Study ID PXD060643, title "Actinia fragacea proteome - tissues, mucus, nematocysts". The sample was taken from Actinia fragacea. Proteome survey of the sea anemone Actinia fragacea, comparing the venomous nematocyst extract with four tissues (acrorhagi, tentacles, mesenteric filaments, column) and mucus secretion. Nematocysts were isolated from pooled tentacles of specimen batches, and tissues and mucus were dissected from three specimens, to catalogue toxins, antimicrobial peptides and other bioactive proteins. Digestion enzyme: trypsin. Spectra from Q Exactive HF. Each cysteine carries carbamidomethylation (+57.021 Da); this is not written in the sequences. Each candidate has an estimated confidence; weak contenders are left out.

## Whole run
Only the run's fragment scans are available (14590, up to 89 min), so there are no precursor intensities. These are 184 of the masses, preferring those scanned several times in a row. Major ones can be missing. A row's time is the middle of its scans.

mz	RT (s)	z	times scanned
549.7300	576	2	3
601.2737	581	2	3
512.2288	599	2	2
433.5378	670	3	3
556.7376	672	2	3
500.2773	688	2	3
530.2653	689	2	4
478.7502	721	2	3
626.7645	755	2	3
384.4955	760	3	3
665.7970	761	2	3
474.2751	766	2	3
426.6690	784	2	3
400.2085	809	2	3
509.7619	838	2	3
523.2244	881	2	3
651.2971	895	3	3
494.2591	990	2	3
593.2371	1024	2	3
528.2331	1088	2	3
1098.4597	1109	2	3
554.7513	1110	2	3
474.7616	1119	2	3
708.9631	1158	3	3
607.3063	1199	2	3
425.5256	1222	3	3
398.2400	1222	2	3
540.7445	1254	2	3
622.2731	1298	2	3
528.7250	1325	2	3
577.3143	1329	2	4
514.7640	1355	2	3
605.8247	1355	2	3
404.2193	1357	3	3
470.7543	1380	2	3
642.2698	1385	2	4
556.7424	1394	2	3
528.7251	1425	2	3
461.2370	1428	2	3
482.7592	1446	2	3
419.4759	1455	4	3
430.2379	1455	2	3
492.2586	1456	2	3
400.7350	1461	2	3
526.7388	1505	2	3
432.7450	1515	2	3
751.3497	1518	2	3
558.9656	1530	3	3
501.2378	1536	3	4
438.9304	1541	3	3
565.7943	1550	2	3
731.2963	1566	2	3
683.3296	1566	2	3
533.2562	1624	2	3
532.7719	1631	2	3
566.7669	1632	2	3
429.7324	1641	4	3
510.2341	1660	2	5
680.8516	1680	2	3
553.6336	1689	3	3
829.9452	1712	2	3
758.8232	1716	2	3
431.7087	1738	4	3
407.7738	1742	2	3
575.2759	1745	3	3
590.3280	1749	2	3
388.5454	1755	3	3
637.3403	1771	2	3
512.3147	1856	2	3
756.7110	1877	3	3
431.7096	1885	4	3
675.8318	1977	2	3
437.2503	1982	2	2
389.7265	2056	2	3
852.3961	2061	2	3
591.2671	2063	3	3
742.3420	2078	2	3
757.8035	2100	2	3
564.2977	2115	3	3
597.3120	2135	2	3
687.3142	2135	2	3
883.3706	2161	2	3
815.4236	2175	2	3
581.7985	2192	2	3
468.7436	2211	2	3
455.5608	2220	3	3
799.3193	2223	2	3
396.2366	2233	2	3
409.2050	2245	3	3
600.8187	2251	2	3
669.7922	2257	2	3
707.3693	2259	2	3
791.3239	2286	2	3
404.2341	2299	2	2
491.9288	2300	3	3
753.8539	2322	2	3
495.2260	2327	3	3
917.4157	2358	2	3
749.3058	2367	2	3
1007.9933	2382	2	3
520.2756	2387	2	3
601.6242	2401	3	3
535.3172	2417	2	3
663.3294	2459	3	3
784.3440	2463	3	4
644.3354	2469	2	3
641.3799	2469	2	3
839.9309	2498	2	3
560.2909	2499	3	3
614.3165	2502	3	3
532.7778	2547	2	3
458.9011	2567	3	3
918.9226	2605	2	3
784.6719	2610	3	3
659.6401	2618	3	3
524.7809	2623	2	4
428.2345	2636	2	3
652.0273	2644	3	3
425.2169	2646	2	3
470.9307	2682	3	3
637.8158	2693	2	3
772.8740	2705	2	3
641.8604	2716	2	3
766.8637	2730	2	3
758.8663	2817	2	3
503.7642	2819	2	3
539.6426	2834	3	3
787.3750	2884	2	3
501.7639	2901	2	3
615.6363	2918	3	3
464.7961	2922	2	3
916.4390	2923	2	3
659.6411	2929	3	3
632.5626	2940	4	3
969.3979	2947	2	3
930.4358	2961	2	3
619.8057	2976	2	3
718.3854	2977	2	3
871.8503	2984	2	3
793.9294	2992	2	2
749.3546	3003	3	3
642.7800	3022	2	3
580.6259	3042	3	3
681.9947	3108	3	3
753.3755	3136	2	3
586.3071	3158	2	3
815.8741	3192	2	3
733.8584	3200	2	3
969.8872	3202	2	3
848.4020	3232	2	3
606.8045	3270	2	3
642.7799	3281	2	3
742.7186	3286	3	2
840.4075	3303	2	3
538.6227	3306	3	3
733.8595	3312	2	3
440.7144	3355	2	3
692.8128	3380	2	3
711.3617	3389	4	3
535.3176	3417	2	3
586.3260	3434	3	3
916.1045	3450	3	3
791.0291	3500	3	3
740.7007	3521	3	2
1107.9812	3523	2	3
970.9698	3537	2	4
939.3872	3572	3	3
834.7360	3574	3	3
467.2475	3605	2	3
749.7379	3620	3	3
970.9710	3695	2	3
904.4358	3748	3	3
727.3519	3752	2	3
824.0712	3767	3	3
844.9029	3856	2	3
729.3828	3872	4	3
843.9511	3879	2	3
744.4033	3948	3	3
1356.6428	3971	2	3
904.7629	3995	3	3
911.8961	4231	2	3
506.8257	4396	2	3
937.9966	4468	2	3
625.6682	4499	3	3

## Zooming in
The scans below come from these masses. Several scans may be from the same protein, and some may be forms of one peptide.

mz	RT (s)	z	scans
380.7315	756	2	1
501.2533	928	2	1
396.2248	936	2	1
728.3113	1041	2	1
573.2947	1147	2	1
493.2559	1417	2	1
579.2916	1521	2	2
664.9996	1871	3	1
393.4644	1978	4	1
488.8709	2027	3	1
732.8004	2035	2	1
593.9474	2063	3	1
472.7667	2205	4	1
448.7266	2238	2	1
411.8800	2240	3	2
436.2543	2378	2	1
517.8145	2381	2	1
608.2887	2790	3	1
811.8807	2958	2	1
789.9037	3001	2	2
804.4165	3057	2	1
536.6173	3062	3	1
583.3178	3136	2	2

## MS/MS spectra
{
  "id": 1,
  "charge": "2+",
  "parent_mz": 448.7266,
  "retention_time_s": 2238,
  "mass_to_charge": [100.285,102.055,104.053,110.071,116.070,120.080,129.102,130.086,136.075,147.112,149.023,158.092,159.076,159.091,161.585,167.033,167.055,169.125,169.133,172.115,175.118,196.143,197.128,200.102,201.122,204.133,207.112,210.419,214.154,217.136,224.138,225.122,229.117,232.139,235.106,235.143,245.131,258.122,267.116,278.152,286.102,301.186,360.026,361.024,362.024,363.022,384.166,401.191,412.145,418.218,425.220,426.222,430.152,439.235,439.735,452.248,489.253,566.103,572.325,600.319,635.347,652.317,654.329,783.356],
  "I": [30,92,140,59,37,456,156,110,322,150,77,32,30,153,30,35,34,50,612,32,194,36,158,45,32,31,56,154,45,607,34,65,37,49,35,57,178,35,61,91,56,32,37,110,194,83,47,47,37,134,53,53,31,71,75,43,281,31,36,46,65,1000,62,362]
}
Annotated peaks: 104.053 Imm-M | 136.075 Imm-Y | 158.092 y1-NH3 | 159.091 Imm-W | 175.118 y1 | 207.112 YA-CO internal | 217.136 a2 | 232.139 y2 | 235.106 YA internal | 245.131 b2 | 258.122 AW internal | 401.191 y3-NH3 | 418.218 y3 | 489.253 y4 | 652.317 y5 | 783.356 y6
Shortlist: {"IMYAWGR": "99%"}
From: Peptidyl-glycine alpha-amidating monooxygenase B-like isoform X1 (LOC116290559, A0A6P8HEP5, Actinia tenebrosa)

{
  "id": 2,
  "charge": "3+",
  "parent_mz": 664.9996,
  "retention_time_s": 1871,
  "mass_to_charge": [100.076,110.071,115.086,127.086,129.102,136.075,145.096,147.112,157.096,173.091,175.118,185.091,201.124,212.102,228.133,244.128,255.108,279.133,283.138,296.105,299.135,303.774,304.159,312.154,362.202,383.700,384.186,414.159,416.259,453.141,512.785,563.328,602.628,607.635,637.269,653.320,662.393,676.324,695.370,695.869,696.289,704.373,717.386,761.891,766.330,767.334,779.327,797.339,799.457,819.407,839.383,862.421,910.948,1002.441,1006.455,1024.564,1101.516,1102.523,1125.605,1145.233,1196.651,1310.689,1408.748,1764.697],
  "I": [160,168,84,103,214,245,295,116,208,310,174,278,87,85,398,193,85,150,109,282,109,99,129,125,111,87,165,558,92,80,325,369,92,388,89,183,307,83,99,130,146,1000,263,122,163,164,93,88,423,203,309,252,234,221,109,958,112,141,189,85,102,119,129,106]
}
Annotated peaks: 110.071 Imm-H | 145.096 a2 | 157.096 PS-CO internal | 173.091 b2 | 175.118 y1 | 185.091 PS internal | 212.102 PN internal | 283.138 PNA internal | 299.135 PSN internal | 384.186 PNAT internal | 414.159 PSND internal | 416.259 y3 | 512.785 y8(2+) | 563.328 y4 | 607.635 y16(3+) | 662.393 y5 | 695.370 y12-H2O(2+) | 695.869 y12-NH3(2+) | 704.373 y12(2+) | 761.891 y13(2+) | 779.327 b8-H2O | 797.339 b8 | 799.457 y6 | 862.421 y15(2+) | 910.948 y16(2+) | 1024.564 y8 | 1125.605 y9 | 1196.651 y10 | 1310.689 y11
Shortlist: {"ATPSNDPNATPQHVFLQR": "99%"}
From: Oncoprotein-induced transcript 3 protein-like isoform X1 (LOC116294983, A0A6P8I0Z5, Actinia tenebrosa)
Likely co-fragmented peptide: INVYYNEATGGK, 2+, precursor 664.83. Ions: 147.112 y1 | 228.133 b2 | 362.202 y4 | 676.324 y7 | 839.383 y8 | 1002.441 y9 | 1101.516 y10

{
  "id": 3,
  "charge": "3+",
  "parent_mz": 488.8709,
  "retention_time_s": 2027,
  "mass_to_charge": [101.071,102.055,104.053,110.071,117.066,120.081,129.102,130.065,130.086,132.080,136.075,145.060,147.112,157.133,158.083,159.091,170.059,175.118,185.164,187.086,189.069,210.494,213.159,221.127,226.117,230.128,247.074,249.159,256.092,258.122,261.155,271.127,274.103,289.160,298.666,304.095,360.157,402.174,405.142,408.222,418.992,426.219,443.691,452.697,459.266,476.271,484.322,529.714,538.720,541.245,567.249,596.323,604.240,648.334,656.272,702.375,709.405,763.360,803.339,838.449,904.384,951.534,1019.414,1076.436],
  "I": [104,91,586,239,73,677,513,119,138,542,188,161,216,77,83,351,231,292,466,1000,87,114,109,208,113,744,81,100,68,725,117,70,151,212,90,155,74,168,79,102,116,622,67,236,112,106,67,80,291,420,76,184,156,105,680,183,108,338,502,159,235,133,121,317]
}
Annotated peaks: 104.053 Imm-M | 110.071 Imm-H | 120.081 Imm-F | 159.091 Imm-W | 175.118 y1 | 189.069 MG internal | 230.128 a2 | 256.092 GDT-H2O internal | 258.122 b2 | 271.127 y4(2+) | 274.103 GDT internal | 289.160 y2 | 304.095 MGD internal | 402.174 y6(2+) | 405.142 MGDT internal | 426.219 y3 | 443.691 y7-H2O(2+) | 452.697 y7(2+) | 529.714 y9-H2O(2+) | 538.720 y9(2+) | 541.245 y4 | 604.240 y10(2+) | 656.272 y5 | 803.339 y6 | 904.384 y7 | 1019.414 y8 | 1076.436 y9
Shortlist: {"AWMGDTFDDHNR": "99%"}
From: Peptidyl-glycine alpha-amidating monooxygenase B-like isoform X1 (LOC116290559, A0A6P8HEP5, Actinia tenebrosa)

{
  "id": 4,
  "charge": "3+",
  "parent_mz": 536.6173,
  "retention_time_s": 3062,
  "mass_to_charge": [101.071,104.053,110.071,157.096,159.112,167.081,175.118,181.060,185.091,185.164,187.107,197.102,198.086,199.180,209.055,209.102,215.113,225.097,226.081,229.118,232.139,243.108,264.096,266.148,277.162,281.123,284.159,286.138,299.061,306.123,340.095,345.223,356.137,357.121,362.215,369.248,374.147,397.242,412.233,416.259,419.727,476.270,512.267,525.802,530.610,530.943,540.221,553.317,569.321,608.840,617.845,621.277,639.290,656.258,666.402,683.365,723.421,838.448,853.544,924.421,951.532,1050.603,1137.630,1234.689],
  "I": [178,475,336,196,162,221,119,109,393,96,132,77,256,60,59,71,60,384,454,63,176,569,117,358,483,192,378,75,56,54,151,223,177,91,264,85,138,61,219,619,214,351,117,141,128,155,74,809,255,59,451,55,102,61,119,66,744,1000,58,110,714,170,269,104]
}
Annotated peaks: 101.071 a1 | 104.053 Imm-M | 110.071 Imm-H | 157.096 PS-CO internal | 159.112 SV-CO internal | 167.081 PS-H2O internal | 175.118 y1 | 185.091 PS internal | 187.107 SV internal | 209.102 HA internal | 215.113 a2 | 225.097 b2-H2O | 226.081 b2-NH3 | 229.118 ID internal | 232.139 y2 | 243.108 b2 | 266.148 PSV-H2O internal | 277.162 y5(2+) | 284.159 PSV internal | 286.138 IDG internal | 345.223 y3 | 356.137 b3-H2O | 357.121 b3-NH3 | 362.215 y7(2+) | 374.147 b3 | 397.242 PSVI internal | 412.233 y12(3+) | 416.259 y4 | 419.727 y8(2+) | 476.270 y9(2+) | 512.267 PSVID internal | 525.802 y10(2+) | 530.610 parent-H2O(3+) | 530.943 parent-NH3(3+) | 540.221 b5-H2O | 553.317 y5 | 569.321 y11(2+) | 608.840 y12-H2O(2+) | 617.845 y12(2+) | 639.290 b6-H2O | 666.402 y6 | 683.365 y13(2+) | 723.421 y7 | 838.448 y8 | 924.421 b9-H2O | 951.532 y9 | 1050.603 y10 | 1137.630 y11 | 1234.689 y12
Shortlist: {"QNMPSVIDGIHALGR": "99%"}
From: Transgelin-3-like (LOC116290246, A0A6P8H9H3, Actinia tenebrosa)

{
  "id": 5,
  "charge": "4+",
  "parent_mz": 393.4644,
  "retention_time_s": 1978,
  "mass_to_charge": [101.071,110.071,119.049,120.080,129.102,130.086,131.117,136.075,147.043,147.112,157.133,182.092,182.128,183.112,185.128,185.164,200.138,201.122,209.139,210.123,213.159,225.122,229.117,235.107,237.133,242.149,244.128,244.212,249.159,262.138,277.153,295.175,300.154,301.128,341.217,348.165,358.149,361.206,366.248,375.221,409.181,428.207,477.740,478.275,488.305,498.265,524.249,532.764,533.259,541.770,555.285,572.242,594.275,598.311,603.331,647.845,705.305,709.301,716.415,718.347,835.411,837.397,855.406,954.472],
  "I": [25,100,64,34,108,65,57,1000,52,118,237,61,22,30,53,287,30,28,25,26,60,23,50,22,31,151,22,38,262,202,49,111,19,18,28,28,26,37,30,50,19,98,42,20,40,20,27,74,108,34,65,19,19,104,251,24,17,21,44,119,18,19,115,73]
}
Annotated peaks: 101.071 Imm-Q | 110.071 Imm-H | 129.102 y1-H2O | 130.086 y1-NH3 | 136.075 Imm-Y | 147.112 y1 | 185.164 LV-CO internal | 209.139 VH-CO internal | 213.159 LV internal | 237.133 VH internal | 242.149 LQ internal | 244.128 y2-H2O | 249.159 a2 | 262.138 y2 | 277.153 b2 | 301.128 HY internal | 341.217 VLQ internal | 358.149 HYG internal | 361.206 y3 | 409.181 GHVD internal | 428.207 y7(2+) | 477.740 y8(2+) | 478.275 LQVH internal | 498.265 y4 | 532.764 y9-H2O(2+) | 533.259 y9-NH3(2+) | 541.770 y9(2+) | 555.285 y5 | 598.311 y10(2+) | 647.845 y11(2+) | 718.347 y6 | 837.397 y7-H2O | 855.406 y7 | 954.472 y8
Shortlist: {"YLVLQVHYGHVDK": "99%"}
From: Peptidyl-glycine alpha-amidating monooxygenase B-like isoform X1 (LOC116290559, A0A6P8HEP5, Actinia tenebrosa)

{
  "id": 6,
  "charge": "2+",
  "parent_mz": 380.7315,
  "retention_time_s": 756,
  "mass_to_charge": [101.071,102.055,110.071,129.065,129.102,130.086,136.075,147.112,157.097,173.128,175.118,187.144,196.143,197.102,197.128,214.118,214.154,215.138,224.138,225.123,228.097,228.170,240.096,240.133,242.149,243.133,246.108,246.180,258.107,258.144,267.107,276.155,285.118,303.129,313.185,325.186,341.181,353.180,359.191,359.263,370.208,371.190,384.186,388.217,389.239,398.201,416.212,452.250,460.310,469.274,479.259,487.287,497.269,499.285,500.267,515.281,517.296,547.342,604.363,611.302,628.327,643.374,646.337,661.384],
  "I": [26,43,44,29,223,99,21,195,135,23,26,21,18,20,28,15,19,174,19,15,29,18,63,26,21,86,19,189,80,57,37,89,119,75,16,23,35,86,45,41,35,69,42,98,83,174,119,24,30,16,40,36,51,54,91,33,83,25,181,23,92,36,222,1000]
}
Annotated peaks: 129.102 a2 | 130.086 y1-NH3 | 147.112 y1 | 157.097 b2 | 187.144 TI-CO internal | 197.128 TI-H2O internal | 214.118 b3 | 215.138 TI internal | 228.097 GST-H2O internal | 228.170 y2-H2O | 246.108 GST internal | 246.180 y2 | 303.129 GGST internal | 359.191 GSTI internal | 359.263 y3 | 384.186 b5-H2O | 460.310 y4 | 487.287 a6 | 497.269 b6-H2O | 515.281 b6 | 547.342 y5 | 604.363 y6 | 643.374 y7-H2O | 661.384 y7
Shortlist: {"VGGSTIVK": "99%"}
From: Peptidyl-glycine alpha-amidating monooxygenase B-like isoform X1 (LOC116290559, A0A6P8HEP5, Actinia tenebrosa)

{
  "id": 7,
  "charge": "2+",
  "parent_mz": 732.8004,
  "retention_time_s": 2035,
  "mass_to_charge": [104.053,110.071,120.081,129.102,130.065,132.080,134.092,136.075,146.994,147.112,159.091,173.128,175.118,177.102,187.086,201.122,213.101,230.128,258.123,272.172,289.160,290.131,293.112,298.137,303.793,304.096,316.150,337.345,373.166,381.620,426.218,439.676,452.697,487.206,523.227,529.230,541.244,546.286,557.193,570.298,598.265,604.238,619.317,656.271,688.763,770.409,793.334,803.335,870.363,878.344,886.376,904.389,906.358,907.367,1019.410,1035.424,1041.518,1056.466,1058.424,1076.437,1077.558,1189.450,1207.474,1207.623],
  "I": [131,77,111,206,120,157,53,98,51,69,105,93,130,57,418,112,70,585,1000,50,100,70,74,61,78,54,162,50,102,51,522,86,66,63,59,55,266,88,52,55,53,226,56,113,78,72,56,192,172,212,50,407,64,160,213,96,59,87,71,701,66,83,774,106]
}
Same neutral mass as scan 3, in a different charge state and at about the same time. Shared peaks include that scan's y4, y5, y6, y7, y7(2+), y8, y9 and y10(2+).
Annotated peaks: 104.053 Imm-M | 110.071 Imm-H | 120.081 Imm-F | 159.091 Imm-W | 175.118 y1 | 230.128 a2 | 258.123 b2 | 289.160 y2 | 304.096 MGD internal | 426.218 y3 | 452.697 y7(2+) | 541.244 y4 | 604.238 y10(2+) | 656.271 y5 | 688.763 y11-NH3(2+) | 803.335 y6 | 886.376 y7-H2O | 904.389 y7 | 1019.410 y8 | 1058.424 y9-H2O | 1076.437 y9 | 1189.450 y10-H2O | 1207.474 y10
Shortlist: {"AWMGDTFDDHNR": "99%"}
From: Peptidyl-glycine alpha-amidating monooxygenase B-like isoform X1 (LOC116290559, A0A6P8HEP5, Actinia tenebrosa)

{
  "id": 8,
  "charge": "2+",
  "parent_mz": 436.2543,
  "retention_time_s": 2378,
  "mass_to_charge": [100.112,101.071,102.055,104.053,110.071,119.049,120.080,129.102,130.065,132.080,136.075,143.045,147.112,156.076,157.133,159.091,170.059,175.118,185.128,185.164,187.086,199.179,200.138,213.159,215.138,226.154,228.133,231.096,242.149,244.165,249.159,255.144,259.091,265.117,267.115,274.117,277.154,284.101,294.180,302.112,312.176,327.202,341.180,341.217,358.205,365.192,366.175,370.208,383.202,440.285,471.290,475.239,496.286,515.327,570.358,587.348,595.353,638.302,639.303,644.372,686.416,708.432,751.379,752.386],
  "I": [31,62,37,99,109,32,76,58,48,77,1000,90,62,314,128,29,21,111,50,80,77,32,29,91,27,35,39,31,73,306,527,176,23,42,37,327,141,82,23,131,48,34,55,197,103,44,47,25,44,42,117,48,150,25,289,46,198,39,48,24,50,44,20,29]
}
Against scan 5, the neutral mass is about 699.33 Da lighter. Shared peaks include scan 5's b2. Shifted by that mass: scan 5's y7 to 156.076 (y1 here), y8 to 255.144 (y2 here).
Annotated peaks: 101.071 Imm-Q | 110.071 Imm-H | 136.075 Imm-Y | 156.076 y1 | 185.164 LV-CO internal | 200.138 QV-CO internal | 213.159 LV internal | 228.133 QV internal | 242.149 LQ internal | 249.159 a2 | 255.144 y2 | 277.154 b2 | 341.217 VLQ internal | 365.192 y3-H2O | 366.175 y3-NH3 | 383.202 y3 | 440.285 VLQV internal | 471.290 b4-H2O | 496.286 y4 | 595.353 y5 | 708.432 y6
Shortlist: {"YLVLQVH": "99%"}
From: Peptidyl-glycine alpha-amidating monooxygenase B-like isoform X1 (LOC116290559, A0A6P8HEP5, Actinia tenebrosa)

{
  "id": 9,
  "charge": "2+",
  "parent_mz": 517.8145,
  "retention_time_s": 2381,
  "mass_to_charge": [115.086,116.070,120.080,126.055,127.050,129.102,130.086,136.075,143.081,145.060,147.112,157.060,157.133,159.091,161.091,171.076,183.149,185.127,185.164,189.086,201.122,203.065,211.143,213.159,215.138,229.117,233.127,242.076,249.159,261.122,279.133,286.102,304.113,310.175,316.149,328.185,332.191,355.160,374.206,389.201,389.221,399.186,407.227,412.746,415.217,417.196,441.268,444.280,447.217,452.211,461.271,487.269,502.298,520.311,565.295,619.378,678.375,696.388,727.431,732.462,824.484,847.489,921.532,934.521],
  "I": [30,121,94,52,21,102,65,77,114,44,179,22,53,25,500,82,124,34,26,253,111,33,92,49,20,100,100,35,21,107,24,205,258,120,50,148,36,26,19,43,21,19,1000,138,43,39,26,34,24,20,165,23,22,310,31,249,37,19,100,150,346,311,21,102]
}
Annotated peaks: 129.102 y1-H2O | 130.086 y1-NH3 | 147.112 y1 | 183.149 a2 | 211.143 b2 | 412.746 y7(2+) | 461.271 y8(2+) | 727.431 y6 | 824.484 y7 | 921.532 y8
Shortlist: {"IPPPEQLLK": "98%"}
From: Alanine--glyoxylate aminotransferase (LOC116300507, A0A6P8ICF4, Actinia tenebrosa)

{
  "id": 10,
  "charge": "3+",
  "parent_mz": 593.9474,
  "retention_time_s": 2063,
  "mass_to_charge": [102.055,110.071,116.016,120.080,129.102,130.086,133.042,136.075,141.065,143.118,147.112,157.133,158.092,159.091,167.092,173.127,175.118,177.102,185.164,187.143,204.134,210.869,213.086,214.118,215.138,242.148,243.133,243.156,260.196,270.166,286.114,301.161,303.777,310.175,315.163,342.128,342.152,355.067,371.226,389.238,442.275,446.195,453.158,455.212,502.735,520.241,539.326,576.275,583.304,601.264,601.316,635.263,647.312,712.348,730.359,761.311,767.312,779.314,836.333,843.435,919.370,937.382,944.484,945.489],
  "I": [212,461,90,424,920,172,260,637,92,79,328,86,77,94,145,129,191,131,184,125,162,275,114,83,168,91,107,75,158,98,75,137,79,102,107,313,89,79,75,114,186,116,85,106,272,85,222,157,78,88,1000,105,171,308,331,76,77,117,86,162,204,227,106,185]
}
Annotated peaks: 102.055 Imm-E | 120.080 Imm-F | 129.102 y1-H2O | 130.086 y1-NH3 | 147.112 y1 | 260.196 y2 | 301.161 y5(2+) | 342.128 EPD internal | 371.226 y3-H2O | 389.238 y3 | 455.212 IEPD internal | 520.241 b4 | 583.304 y5-H2O | 601.316 y5 | 635.263 b5 | 712.348 y6-H2O | 730.359 y6 | 761.311 b7-H2O | 779.314 b7 | 836.333 b8 | 843.435 y7 | 919.370 b9-H2O | 937.382 b9 | 944.484 y8
Shortlist: {"KFDEDGSGTIEPDELK": "99%"}
From: Calcium-binding protein LPS1-alpha-like (LOC116299632, A0A6P8IDD9, Actinia tenebrosa)

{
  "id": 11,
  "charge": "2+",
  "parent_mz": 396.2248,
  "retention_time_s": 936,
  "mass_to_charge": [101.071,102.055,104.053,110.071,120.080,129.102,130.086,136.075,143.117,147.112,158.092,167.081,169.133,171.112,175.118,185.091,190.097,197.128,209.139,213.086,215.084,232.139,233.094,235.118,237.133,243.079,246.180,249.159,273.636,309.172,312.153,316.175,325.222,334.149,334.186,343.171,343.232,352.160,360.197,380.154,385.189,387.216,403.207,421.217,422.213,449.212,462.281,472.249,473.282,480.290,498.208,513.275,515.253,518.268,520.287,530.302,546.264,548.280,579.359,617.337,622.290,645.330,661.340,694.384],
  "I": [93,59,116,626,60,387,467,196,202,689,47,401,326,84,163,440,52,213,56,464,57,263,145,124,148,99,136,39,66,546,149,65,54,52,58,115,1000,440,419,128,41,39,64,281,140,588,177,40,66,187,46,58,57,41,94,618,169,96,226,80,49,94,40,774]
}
Annotated peaks: 110.071 Imm-H | 129.102 y1-H2O | 130.086 y1-NH3 | 147.112 y1 | 169.133 PV-CO internal | 185.091 a2 | 197.128 PV internal | 209.139 VH-CO internal | 213.086 b2 | 235.118 HP internal | 237.133 VH internal | 246.180 y2 | 273.636 b5(2+) | 312.153 b3 | 325.222 y3-H2O | 334.186 VHP internal | 343.232 y3 | 352.160 DVH internal | 387.216 parent-H2O(2+) | 421.217 a4 | 449.212 b4 | 462.281 y4-H2O | 480.290 y4 | 518.268 a5 | 546.264 b5 | 579.359 y5 | 617.337 a6 | 645.330 b6 | 694.384 y6
Shortlist: {"PDVHPVK": "99%"}
From: Peptidyl-glycine alpha-amidating monooxygenase B-like isoform X1 (LOC116290559, A0A6P8HEP5, Actinia tenebrosa)

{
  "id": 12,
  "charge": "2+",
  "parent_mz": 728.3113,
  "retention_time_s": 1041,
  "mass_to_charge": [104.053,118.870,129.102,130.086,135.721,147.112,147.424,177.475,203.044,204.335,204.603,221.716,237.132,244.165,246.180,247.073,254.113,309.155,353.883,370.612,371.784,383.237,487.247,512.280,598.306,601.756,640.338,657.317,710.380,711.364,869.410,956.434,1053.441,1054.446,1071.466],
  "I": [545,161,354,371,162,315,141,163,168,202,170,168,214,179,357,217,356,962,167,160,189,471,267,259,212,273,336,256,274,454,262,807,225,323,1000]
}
Annotated peaks: 104.053 Imm-M | 129.102 y1-H2O | 130.086 y1-NH3 | 147.112 y1 | 237.132 HV internal | 246.180 y2 | 247.073 MD internal | 254.113 b3 | 383.237 y3 | 512.280 y4 | 601.756 y10(2+) | 640.338 y5 | 869.410 y7 | 956.434 y8 | 1054.446 y9-NH3 | 1071.466 y9
Shortlist: {"[Gln->pyro-Glu]-QAAMDSNDQEHVK": "99%"}
From: gamma-glutamylcyclotransferase (LOC116287196, A0A6P8H2P5, Actinia tenebrosa)

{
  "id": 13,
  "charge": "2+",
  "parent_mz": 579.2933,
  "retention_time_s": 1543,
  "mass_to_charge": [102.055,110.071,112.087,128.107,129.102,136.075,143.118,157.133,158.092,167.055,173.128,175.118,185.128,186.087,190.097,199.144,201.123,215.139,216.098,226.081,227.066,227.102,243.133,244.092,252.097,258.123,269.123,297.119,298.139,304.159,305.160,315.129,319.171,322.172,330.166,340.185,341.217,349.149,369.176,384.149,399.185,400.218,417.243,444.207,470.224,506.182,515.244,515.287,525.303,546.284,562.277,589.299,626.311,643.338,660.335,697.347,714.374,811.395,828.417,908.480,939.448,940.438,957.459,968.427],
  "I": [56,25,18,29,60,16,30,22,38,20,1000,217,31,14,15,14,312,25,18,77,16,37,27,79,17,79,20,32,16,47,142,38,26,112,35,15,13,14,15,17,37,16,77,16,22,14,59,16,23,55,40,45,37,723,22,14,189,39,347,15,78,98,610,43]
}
Annotated peaks: 102.055 Imm-E | 112.087 Imm-R-NH3 | 158.092 y1-NH3 | 173.128 a2 | 175.118 y1 | 186.087 NA internal | 201.123 b2 | 215.139 IE-CO internal | 216.098 EN-CO internal | 226.081 EN-H2O internal | 227.102 PE internal | 243.133 IE internal | 244.092 EN internal | 297.119 ENA-H2O internal | 298.139 APE internal | 304.159 y2 | 315.129 ENA internal | 322.172 y5(2+) | 330.166 b3 | 340.185 PEI internal | 400.218 y3-NH3 | 417.243 y3 | 444.207 b4 | 470.224 y8-H2O(2+) | 515.244 b5 | 546.284 y4 | 626.311 y5-NH3 | 643.338 y5 | 697.347 y6-NH3 | 714.374 y6 | 811.395 y7-NH3 | 828.417 y7 | 939.448 y8-H2O | 940.438 y8-NH3 | 957.459 y8
Shortlist: {"SIENAPEIER": "99%"}
From: Peptidyl-glycine alpha-amidating monooxygenase B-like isoform X1 (LOC116290559, A0A6P8HEP5, Actinia tenebrosa)

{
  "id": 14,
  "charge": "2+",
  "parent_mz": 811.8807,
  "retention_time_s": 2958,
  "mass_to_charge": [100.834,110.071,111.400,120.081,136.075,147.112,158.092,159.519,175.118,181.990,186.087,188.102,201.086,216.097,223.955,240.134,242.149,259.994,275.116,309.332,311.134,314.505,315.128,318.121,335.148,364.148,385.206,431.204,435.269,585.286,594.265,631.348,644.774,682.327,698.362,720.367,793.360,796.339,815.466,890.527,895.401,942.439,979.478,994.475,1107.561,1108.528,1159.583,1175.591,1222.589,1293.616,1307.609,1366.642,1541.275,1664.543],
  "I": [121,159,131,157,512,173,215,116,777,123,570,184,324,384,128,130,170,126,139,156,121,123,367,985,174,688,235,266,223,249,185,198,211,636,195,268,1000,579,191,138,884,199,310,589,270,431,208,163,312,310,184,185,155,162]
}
Annotated peaks: 120.081 Imm-F | 158.092 y1-NH3 | 175.118 y1 | 188.102 a2 | 216.097 b2 | 315.128 AEN internal | 318.121 y2-NH3 | 335.148 y2 | 796.339 y6 | 895.401 y7 | 994.475 y8 | 1107.561 y9 | 1222.589 y10 | 1293.616 y11
Shortlist: {"NTNADLVVFAENCR": "99%"}
From: Oncoprotein-induced transcript 3 protein-like isoform X1 (LOC116294983, A0A6P8I0Z5, Actinia tenebrosa)

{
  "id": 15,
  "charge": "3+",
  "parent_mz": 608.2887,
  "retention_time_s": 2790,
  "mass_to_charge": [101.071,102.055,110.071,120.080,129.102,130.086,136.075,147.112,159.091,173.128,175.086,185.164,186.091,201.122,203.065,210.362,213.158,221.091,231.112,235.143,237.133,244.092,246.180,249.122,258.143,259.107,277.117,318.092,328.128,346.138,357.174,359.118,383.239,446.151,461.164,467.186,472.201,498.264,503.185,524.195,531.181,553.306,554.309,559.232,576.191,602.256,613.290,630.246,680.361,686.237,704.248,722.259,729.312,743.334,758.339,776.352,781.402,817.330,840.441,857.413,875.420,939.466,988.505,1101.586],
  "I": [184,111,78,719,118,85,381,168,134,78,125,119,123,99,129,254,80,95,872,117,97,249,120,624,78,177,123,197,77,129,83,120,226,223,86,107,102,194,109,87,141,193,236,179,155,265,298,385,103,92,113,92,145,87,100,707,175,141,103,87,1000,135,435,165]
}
Annotated peaks: 101.071 Imm-Q | 102.055 a1 | 110.071 Imm-H | 120.080 Imm-F | 129.102 y1-H2O | 130.086 y1-NH3 | 136.075 Imm-Y | 147.112 y1 | 185.164 IV-CO internal | 203.065 SD internal | 213.158 IV internal | 237.133 HV internal | 244.092 DQ internal | 246.180 y2 | 249.122 a2 | 259.107 b2-H2O | 277.117 b2 | 318.092 SDD internal | 346.138 b3-H2O | 357.174 DQL internal | 359.118 DDQ internal | 383.239 y3 | 446.151 SDDQ internal | 461.164 b4-H2O | 467.186 DDHV internal | 472.201 DDQL internal | 498.264 y4 | 531.181 YDDH internal | 576.191 b5-H2O | 613.290 y5 | 704.248 b6-H2O | 722.259 b6 | 758.339 y6-H2O | 776.352 y6 | 817.330 b7-H2O | 857.413 y7-H2O | 875.420 y7 | 988.505 y8 | 1101.586 y9
Shortlist: {"EFSDDQLIVYDDHVK": "99%"}
From: Uncharacterized protein LOC116301762 (LOC116301762, A0A6P8IJX0, Actinia tenebrosa)

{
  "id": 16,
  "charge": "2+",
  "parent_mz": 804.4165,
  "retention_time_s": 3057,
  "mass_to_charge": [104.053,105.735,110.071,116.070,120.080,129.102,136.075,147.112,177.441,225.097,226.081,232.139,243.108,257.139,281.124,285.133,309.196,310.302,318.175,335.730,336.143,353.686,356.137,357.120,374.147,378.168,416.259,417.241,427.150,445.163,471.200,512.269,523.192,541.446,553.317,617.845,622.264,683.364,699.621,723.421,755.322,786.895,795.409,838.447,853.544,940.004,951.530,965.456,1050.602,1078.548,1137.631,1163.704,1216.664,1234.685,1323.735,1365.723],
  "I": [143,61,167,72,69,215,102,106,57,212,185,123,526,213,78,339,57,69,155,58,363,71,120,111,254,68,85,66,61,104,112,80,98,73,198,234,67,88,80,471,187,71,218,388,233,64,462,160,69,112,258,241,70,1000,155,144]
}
The same neutral mass as scan 4, at another charge and at about the same time. Shared peaks include that scan's y7, y8, y9, y10, y11, y12, y12(2+) and y13(2+).
Annotated peaks: 104.053 Imm-M | 110.071 Imm-H | 225.097 b2-H2O | 226.081 b2-NH3 | 232.139 y2 | 243.108 b2 | 356.137 b3-H2O | 357.120 b3-NH3 | 374.147 b3 | 416.259 y4 | 471.200 b4 | 512.269 PSVID internal | 553.317 y5 | 617.845 y12(2+) | 683.364 y13(2+) | 723.421 y7 | 795.409 parent-H2O(2+) | 838.447 y8 | 951.530 y9 | 1050.602 y10 | 1137.631 y11 | 1216.664 y12-H2O | 1234.685 y12 | 1365.723 y13
Shortlist: {"QNMPSVIDGIHALGR": "99%"}
From: Transgelin-3-like (LOC116290246, A0A6P8H9H3, Actinia tenebrosa)

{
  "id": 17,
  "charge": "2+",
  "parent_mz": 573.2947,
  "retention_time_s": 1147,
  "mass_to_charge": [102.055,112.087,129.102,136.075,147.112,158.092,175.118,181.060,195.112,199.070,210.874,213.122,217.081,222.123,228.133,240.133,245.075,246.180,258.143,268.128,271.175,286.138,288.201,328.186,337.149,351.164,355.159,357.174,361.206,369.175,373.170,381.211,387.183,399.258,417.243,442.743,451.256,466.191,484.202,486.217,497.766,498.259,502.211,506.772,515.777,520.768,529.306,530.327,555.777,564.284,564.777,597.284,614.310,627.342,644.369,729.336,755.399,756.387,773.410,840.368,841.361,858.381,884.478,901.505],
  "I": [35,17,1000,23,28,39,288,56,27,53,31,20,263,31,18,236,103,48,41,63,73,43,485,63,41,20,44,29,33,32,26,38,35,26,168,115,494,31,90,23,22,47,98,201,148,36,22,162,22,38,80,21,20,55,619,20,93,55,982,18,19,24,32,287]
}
Annotated peaks: 102.055 Imm-E | 112.087 Imm-R-NH3 | 158.092 y1-NH3 | 175.118 y1 | 217.081 a2 | 228.133 NL internal | 240.133 EK-H2O internal | 245.075 b2 | 258.143 EK internal | 271.175 y2-NH3 | 288.201 y2 | 355.159 b3-H2O | 357.174 ENL internal | 369.175 EKE-H2O internal | 373.170 b3 | 387.183 EKE internal | 417.243 y3 | 442.743 y7-NH3(2+) | 451.256 y7(2+) | 484.202 b4-H2O | 486.217 ENLE internal | 502.211 b4 | 506.772 y8-H2O(2+) | 515.777 y8(2+) | 530.327 y4 | 564.284 parent-H2O(2+) | 564.777 parent-NH3(2+) | 627.342 y5-NH3 | 644.369 y5 | 729.336 b6 | 755.399 y6-H2O | 756.387 y6-NH3 | 773.410 y6 | 840.368 b7-H2O | 858.381 b7 | 884.478 y7-NH3 | 901.505 y7
Shortlist: {"DEKENLEIR": "99%"}
From: Peptidyl-glycine alpha-amidating monooxygenase B-like isoform X1 (LOC116290559, A0A6P8HEP5, Actinia tenebrosa)

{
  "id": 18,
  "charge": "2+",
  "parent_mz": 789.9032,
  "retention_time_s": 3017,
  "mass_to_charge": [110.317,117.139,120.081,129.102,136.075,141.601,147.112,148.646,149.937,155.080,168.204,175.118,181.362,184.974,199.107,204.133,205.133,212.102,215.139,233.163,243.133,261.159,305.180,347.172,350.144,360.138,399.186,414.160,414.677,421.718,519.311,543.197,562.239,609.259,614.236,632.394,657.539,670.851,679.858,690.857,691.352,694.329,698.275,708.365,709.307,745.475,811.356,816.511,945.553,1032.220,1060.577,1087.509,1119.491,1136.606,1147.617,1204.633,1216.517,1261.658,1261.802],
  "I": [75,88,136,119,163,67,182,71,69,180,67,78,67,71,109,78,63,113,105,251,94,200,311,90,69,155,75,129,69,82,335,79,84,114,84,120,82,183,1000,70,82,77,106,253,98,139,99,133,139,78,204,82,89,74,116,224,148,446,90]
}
Annotated peaks: 129.102 y1-H2O | 136.075 Imm-Y | 147.112 y1 | 155.080 GP internal | 212.102 GPG internal | 215.139 IT internal | 305.180 y3 | 414.160 PGGSD internal | 519.311 y5 | 543.197 PGGSDE internal | 632.394 y6 | 670.851 y14-H2O(2+) | 679.858 y14(2+) | 708.365 y15(2+) | 745.475 y7 | 816.511 y8 | 945.553 y9 | 1060.577 y10 | 1147.617 y11 | 1204.633 y12 | 1261.658 y13
Shortlist: {"YGPGGSDEALITLGTK": "99%"}
From: Peptidyl-glycine alpha-amidating monooxygenase B-like isoform X1 (LOC116290559, A0A6P8HEP5, Actinia tenebrosa)

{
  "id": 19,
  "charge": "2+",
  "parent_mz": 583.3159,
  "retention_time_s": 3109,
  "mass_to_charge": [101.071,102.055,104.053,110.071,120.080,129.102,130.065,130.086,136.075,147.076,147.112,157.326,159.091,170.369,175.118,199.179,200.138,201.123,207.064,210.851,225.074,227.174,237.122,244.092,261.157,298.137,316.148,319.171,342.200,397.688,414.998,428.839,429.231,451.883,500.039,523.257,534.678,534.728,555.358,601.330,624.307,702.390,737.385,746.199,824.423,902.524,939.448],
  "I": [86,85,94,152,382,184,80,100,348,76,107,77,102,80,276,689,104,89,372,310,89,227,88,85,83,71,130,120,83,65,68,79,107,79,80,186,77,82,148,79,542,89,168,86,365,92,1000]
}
Annotated peaks: 120.080 Imm-F | 175.118 y1 | 199.179 a2 | 201.123 SL internal | 227.174 b2 | 298.137 LN[Deamidated]S-H2O internal | 316.148 LN[Deamidated]S internal | 319.171 y3 | 342.200 b3 | 429.231 b4 | 523.257 y5 | 624.307 y6 | 737.385 y7 | 824.423 y8 | 939.448 y9
Shortlist: {"LLN[Deamidated]SLTGFGSR": "99%"}
From: Peptidyl-glycine alpha-amidating monooxygenase B-like isoform X1 (LOC116290559, A0A6P8HEP5, Actinia tenebrosa)

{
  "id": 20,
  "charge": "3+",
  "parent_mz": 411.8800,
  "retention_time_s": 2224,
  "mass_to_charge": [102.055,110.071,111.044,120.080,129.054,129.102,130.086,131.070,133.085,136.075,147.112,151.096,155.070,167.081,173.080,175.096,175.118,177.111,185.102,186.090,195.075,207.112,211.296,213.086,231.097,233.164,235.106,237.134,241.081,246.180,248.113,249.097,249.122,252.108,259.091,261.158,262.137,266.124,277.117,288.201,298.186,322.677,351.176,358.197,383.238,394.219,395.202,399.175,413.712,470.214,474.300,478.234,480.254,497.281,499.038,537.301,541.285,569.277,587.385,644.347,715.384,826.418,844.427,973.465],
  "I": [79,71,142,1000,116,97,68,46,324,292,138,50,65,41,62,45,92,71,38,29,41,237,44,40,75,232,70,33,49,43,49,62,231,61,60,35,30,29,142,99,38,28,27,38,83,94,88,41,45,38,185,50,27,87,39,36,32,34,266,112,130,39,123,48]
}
Annotated peaks: 102.055 Imm-E | 110.071 Imm-H | 120.080 Imm-F | 129.102 y1-H2O | 130.086 y1-NH3 | 147.112 y1 | 233.164 a2 | 246.180 y2 | 261.158 b2 | 322.677 y5(2+) | 351.176 NHV internal | 358.197 y6(2+) | 383.238 y3 | 399.175 FNH internal | 413.712 y7-H2O(2+) | 470.214 AFNH internal | 478.234 y8-H2O(2+) | 480.254 y4-NH3 | 497.281 y4 | 644.347 y5 | 715.384 y6 | 826.418 y7-H2O | 844.427 y7 | 973.465 y8
Shortlist: {"LFEEAFNHVK": "99%"}
From: Alanine--glyoxylate aminotransferase (LOC116300507, A0A6P8ICF4, Actinia tenebrosa)

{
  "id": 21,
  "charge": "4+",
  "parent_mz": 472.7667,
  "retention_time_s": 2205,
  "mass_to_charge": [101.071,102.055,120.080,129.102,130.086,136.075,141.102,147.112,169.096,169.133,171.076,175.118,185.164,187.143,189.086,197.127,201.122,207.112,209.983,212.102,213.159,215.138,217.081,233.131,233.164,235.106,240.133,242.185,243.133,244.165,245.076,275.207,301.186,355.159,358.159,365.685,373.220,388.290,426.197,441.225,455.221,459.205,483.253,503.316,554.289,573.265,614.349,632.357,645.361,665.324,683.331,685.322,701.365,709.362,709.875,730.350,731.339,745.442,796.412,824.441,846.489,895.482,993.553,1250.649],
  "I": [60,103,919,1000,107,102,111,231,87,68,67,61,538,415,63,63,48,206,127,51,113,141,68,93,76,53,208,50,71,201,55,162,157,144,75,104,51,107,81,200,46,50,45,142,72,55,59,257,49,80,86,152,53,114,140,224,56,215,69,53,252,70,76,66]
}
Annotated peaks: 102.055 Imm-E | 120.080 Imm-F | 129.102 y1-H2O | 130.086 y1-NH3 | 147.112 y1 | 185.164 a2 | 213.159 b2 | 275.207 y2 | 355.159 PAGE internal | 358.159 LED internal | 373.220 y6(2+) | 388.290 y3 | 426.197 PAGEA internal | 459.205 TLED internal | 503.316 y4 | 573.265 PAGEAF internal | 614.349 y5-H2O | 632.357 y5 | 701.365 y13-NH3(2+) | 709.875 y13(2+) | 745.442 y6 | 824.441 b8 | 846.489 y7 | 895.482 b9 | 993.553 y8 | 1250.649 y11
Shortlist: {"VIEKPAGEAFTLEDIKK": "99%"}
From: Alanine--glyoxylate aminotransferase (LOC116300507, A0A6P8ICF4, Actinia tenebrosa)

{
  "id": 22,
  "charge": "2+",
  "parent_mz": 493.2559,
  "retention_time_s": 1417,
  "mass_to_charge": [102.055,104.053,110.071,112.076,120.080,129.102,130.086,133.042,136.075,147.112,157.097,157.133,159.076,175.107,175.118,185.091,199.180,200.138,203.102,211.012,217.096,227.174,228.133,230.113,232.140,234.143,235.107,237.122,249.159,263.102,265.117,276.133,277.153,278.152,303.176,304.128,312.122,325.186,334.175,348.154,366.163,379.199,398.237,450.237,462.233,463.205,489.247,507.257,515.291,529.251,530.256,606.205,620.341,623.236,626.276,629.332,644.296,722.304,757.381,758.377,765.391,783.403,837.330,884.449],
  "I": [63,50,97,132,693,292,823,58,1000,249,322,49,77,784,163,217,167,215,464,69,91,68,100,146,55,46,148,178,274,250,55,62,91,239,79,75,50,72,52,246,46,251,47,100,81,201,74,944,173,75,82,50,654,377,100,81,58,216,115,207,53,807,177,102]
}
Annotated peaks: 104.053 Imm-M | 129.102 y1-H2O | 130.086 y1-NH3 | 136.075 Imm-Y | 147.112 y1 | 175.107 a2 | 185.091 b2-H2O | 203.102 b2 | 230.113 GAT internal | 237.122 TY-CO internal | 249.159 YI-CO internal | 265.117 TY internal | 277.153 YI internal | 278.152 y2 | 334.175 YIG internal | 348.154 b3-H2O | 366.163 b3 | 379.199 y3 | 450.237 y4 | 489.247 y5-H2O | 507.257 y5 | 620.341 y6 | 765.391 y7-H2O | 783.403 y7 | 884.449 y8
Shortlist: {"TTYIGATMK": "99%"}
From: Peptidyl-glycine alpha-amidating monooxygenase B-like isoform X1 (LOC116290559, A0A6P8HEP5, Actinia tenebrosa)

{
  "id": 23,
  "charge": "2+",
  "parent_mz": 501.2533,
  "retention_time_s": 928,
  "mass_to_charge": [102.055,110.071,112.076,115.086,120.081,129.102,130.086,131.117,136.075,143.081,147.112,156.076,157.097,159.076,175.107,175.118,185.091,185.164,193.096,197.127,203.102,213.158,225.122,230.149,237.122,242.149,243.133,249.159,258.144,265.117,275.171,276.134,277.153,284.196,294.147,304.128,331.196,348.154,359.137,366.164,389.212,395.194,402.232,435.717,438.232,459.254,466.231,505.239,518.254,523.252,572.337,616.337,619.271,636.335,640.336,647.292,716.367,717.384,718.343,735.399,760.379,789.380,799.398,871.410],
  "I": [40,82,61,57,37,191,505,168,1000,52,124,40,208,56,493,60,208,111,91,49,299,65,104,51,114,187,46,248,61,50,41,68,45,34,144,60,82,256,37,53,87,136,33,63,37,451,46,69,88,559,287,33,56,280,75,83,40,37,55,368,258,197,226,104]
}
Compared with scan 22, the neutral mass is about 15.99 Da heavier. Shared peaks include that scan's b2, b3 and y1. Shifted by that mass: that scan's y2 to 294.147, y3 to 395.194, y4 to 466.231, y5 to 523.252, y6 to 636.335.
Annotated peaks: 129.102 y1-H2O | 130.086 y1-NH3 | 136.075 Imm-Y | 147.112 y1 | 175.107 a2 | 185.091 b2-H2O | 203.102 b2 | 230.149 y2-CH4SO | 237.122 TY-CO internal | 242.149 IGA internal | 249.159 YI-CO internal | 265.117 TY internal | 276.134 y2-H2O | 277.153 YI internal | 294.147 y2 | 331.196 y3-CH4SO | 348.154 b3-H2O | 366.164 b3 | 395.194 y3 | 402.232 y4-CH4SO | 459.254 y5-CH4SO | 466.231 y4 | 505.239 y5-H2O | 518.254 b5-H2O | 523.252 y5 | 572.337 y6-CH4SO | 636.335 y6 | 735.399 y7-CH4SO | 799.398 y7
Shortlist: {"TTYIGATM[Oxidation]K": "99%"}
From: Peptidyl-glycine alpha-amidating monooxygenase B-like isoform X1 (LOC116290559, A0A6P8HEP5, Actinia tenebrosa)

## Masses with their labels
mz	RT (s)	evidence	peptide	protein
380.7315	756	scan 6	VGGSTIVK	Peptidyl-glycine alpha-amidating monooxygenase B-like isoform X1 (A0A6P8HEP5)
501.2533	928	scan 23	TTYIGATM[Oxidation]K	Peptidyl-glycine alpha-amidating monooxygenase B-like isoform X1 (A0A6P8HEP5)
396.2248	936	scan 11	PDVHPVK	Peptidyl-glycine alpha-amidating monooxygenase B-like isoform X1 (A0A6P8HEP5)
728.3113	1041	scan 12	[Gln->pyro-Glu]-QAAMDSNDQEHVK	gamma-glutamylcyclotransferase (A0A6P8H2P5)
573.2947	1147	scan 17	DEKENLEIR	Peptidyl-glycine alpha-amidating monooxygenase B-like isoform X1 (A0A6P8HEP5)
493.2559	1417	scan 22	TTYIGATMK	Peptidyl-glycine alpha-amidating monooxygenase B-like isoform X1 (A0A6P8HEP5)
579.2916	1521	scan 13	SIENAPEIER	Peptidyl-glycine alpha-amidating monooxygenase B-like isoform X1 (A0A6P8HEP5)
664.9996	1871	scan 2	ATPSNDPNATPQHVFLQR	Oncoprotein-induced transcript 3 protein-like isoform X1 (A0A6P8I0Z5)
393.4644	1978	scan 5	YLVLQVHYGHVDK	Peptidyl-glycine alpha-amidating monooxygenase B-like isoform X1 (A0A6P8HEP5)
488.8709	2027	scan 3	AWMGDTFDDHNR	Peptidyl-glycine alpha-amidating monooxygenase B-like isoform X1 (A0A6P8HEP5)
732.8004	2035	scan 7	AWMGDTFDDHNR	Peptidyl-glycine alpha-amidating monooxygenase B-like isoform X1 (A0A6P8HEP5)
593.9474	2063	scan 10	KFDEDGSGTIEPDELK	Calcium-binding protein LPS1-alpha-like (A0A6P8IDD9)
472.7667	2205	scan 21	VIEKPAGEAFTLEDIKK	Alanine--glyoxylate aminotransferase (A0A6P8ICF4)
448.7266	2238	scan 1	IMYAWGR	Peptidyl-glycine alpha-amidating monooxygenase B-like isoform X1 (A0A6P8HEP5)
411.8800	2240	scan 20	LFEEAFNHVK	Alanine--glyoxylate aminotransferase (A0A6P8ICF4)
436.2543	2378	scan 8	YLVLQVH	Peptidyl-glycine alpha-amidating monooxygenase B-like isoform X1 (A0A6P8HEP5)
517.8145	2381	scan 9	IPPPEQLLK	Alanine--glyoxylate aminotransferase (A0A6P8ICF4)
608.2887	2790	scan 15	EFSDDQLIVYDDHVK	Uncharacterized protein LOC116301762 (A0A6P8IJX0)
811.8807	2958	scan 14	NTNADLVVFAENCR	Oncoprotein-induced transcript 3 protein-like isoform X1 (A0A6P8I0Z5)
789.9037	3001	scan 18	YGPGGSDEALITLGTK	Peptidyl-glycine alpha-amidating monooxygenase B-like isoform X1 (A0A6P8HEP5)
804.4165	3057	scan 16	QNMPSVIDGIHALGR	Transgelin-3-like (A0A6P8H9H3)
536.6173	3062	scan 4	QNMPSVIDGIHALGR	Transgelin-3-like (A0A6P8H9H3)
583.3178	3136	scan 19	LLN[Deamidated]SLTGFGSR	Peptidyl-glycine alpha-amidating monooxygenase B-like isoform X1 (A0A6P8HEP5)

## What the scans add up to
- Scans 1, 3, 5, 6, 7, 8, 11, 13, 17, 18, 19, 22 and 23: 11 peptides of Peptidyl-glycine alpha-amidating monooxygenase B-like isoform X1 (LOC116290559, A0A6P8HEP5, Actinia tenebrosa). These scans cover residues 46-54, 56-62, 128-134, 149-169, 271-280, 298-306, 422-433, 493-508 and 607-617 of its 696 residues.
- Scans 2 and 14: 2 peptides of Oncoprotein-induced transcript 3 protein-like isoform X1 (LOC116294983, A0A6P8I0Z5, Actinia tenebrosa). These scans cover residues 639-670 of its 833 residues.
- Scans 9, 20 and 21: 3 peptides of Alanine--glyoxylate aminotransferase (LOC116300507, A0A6P8ICF4, Actinia tenebrosa). These scans cover residues 12-20, 129-145 and 384-393 of its 396 residues.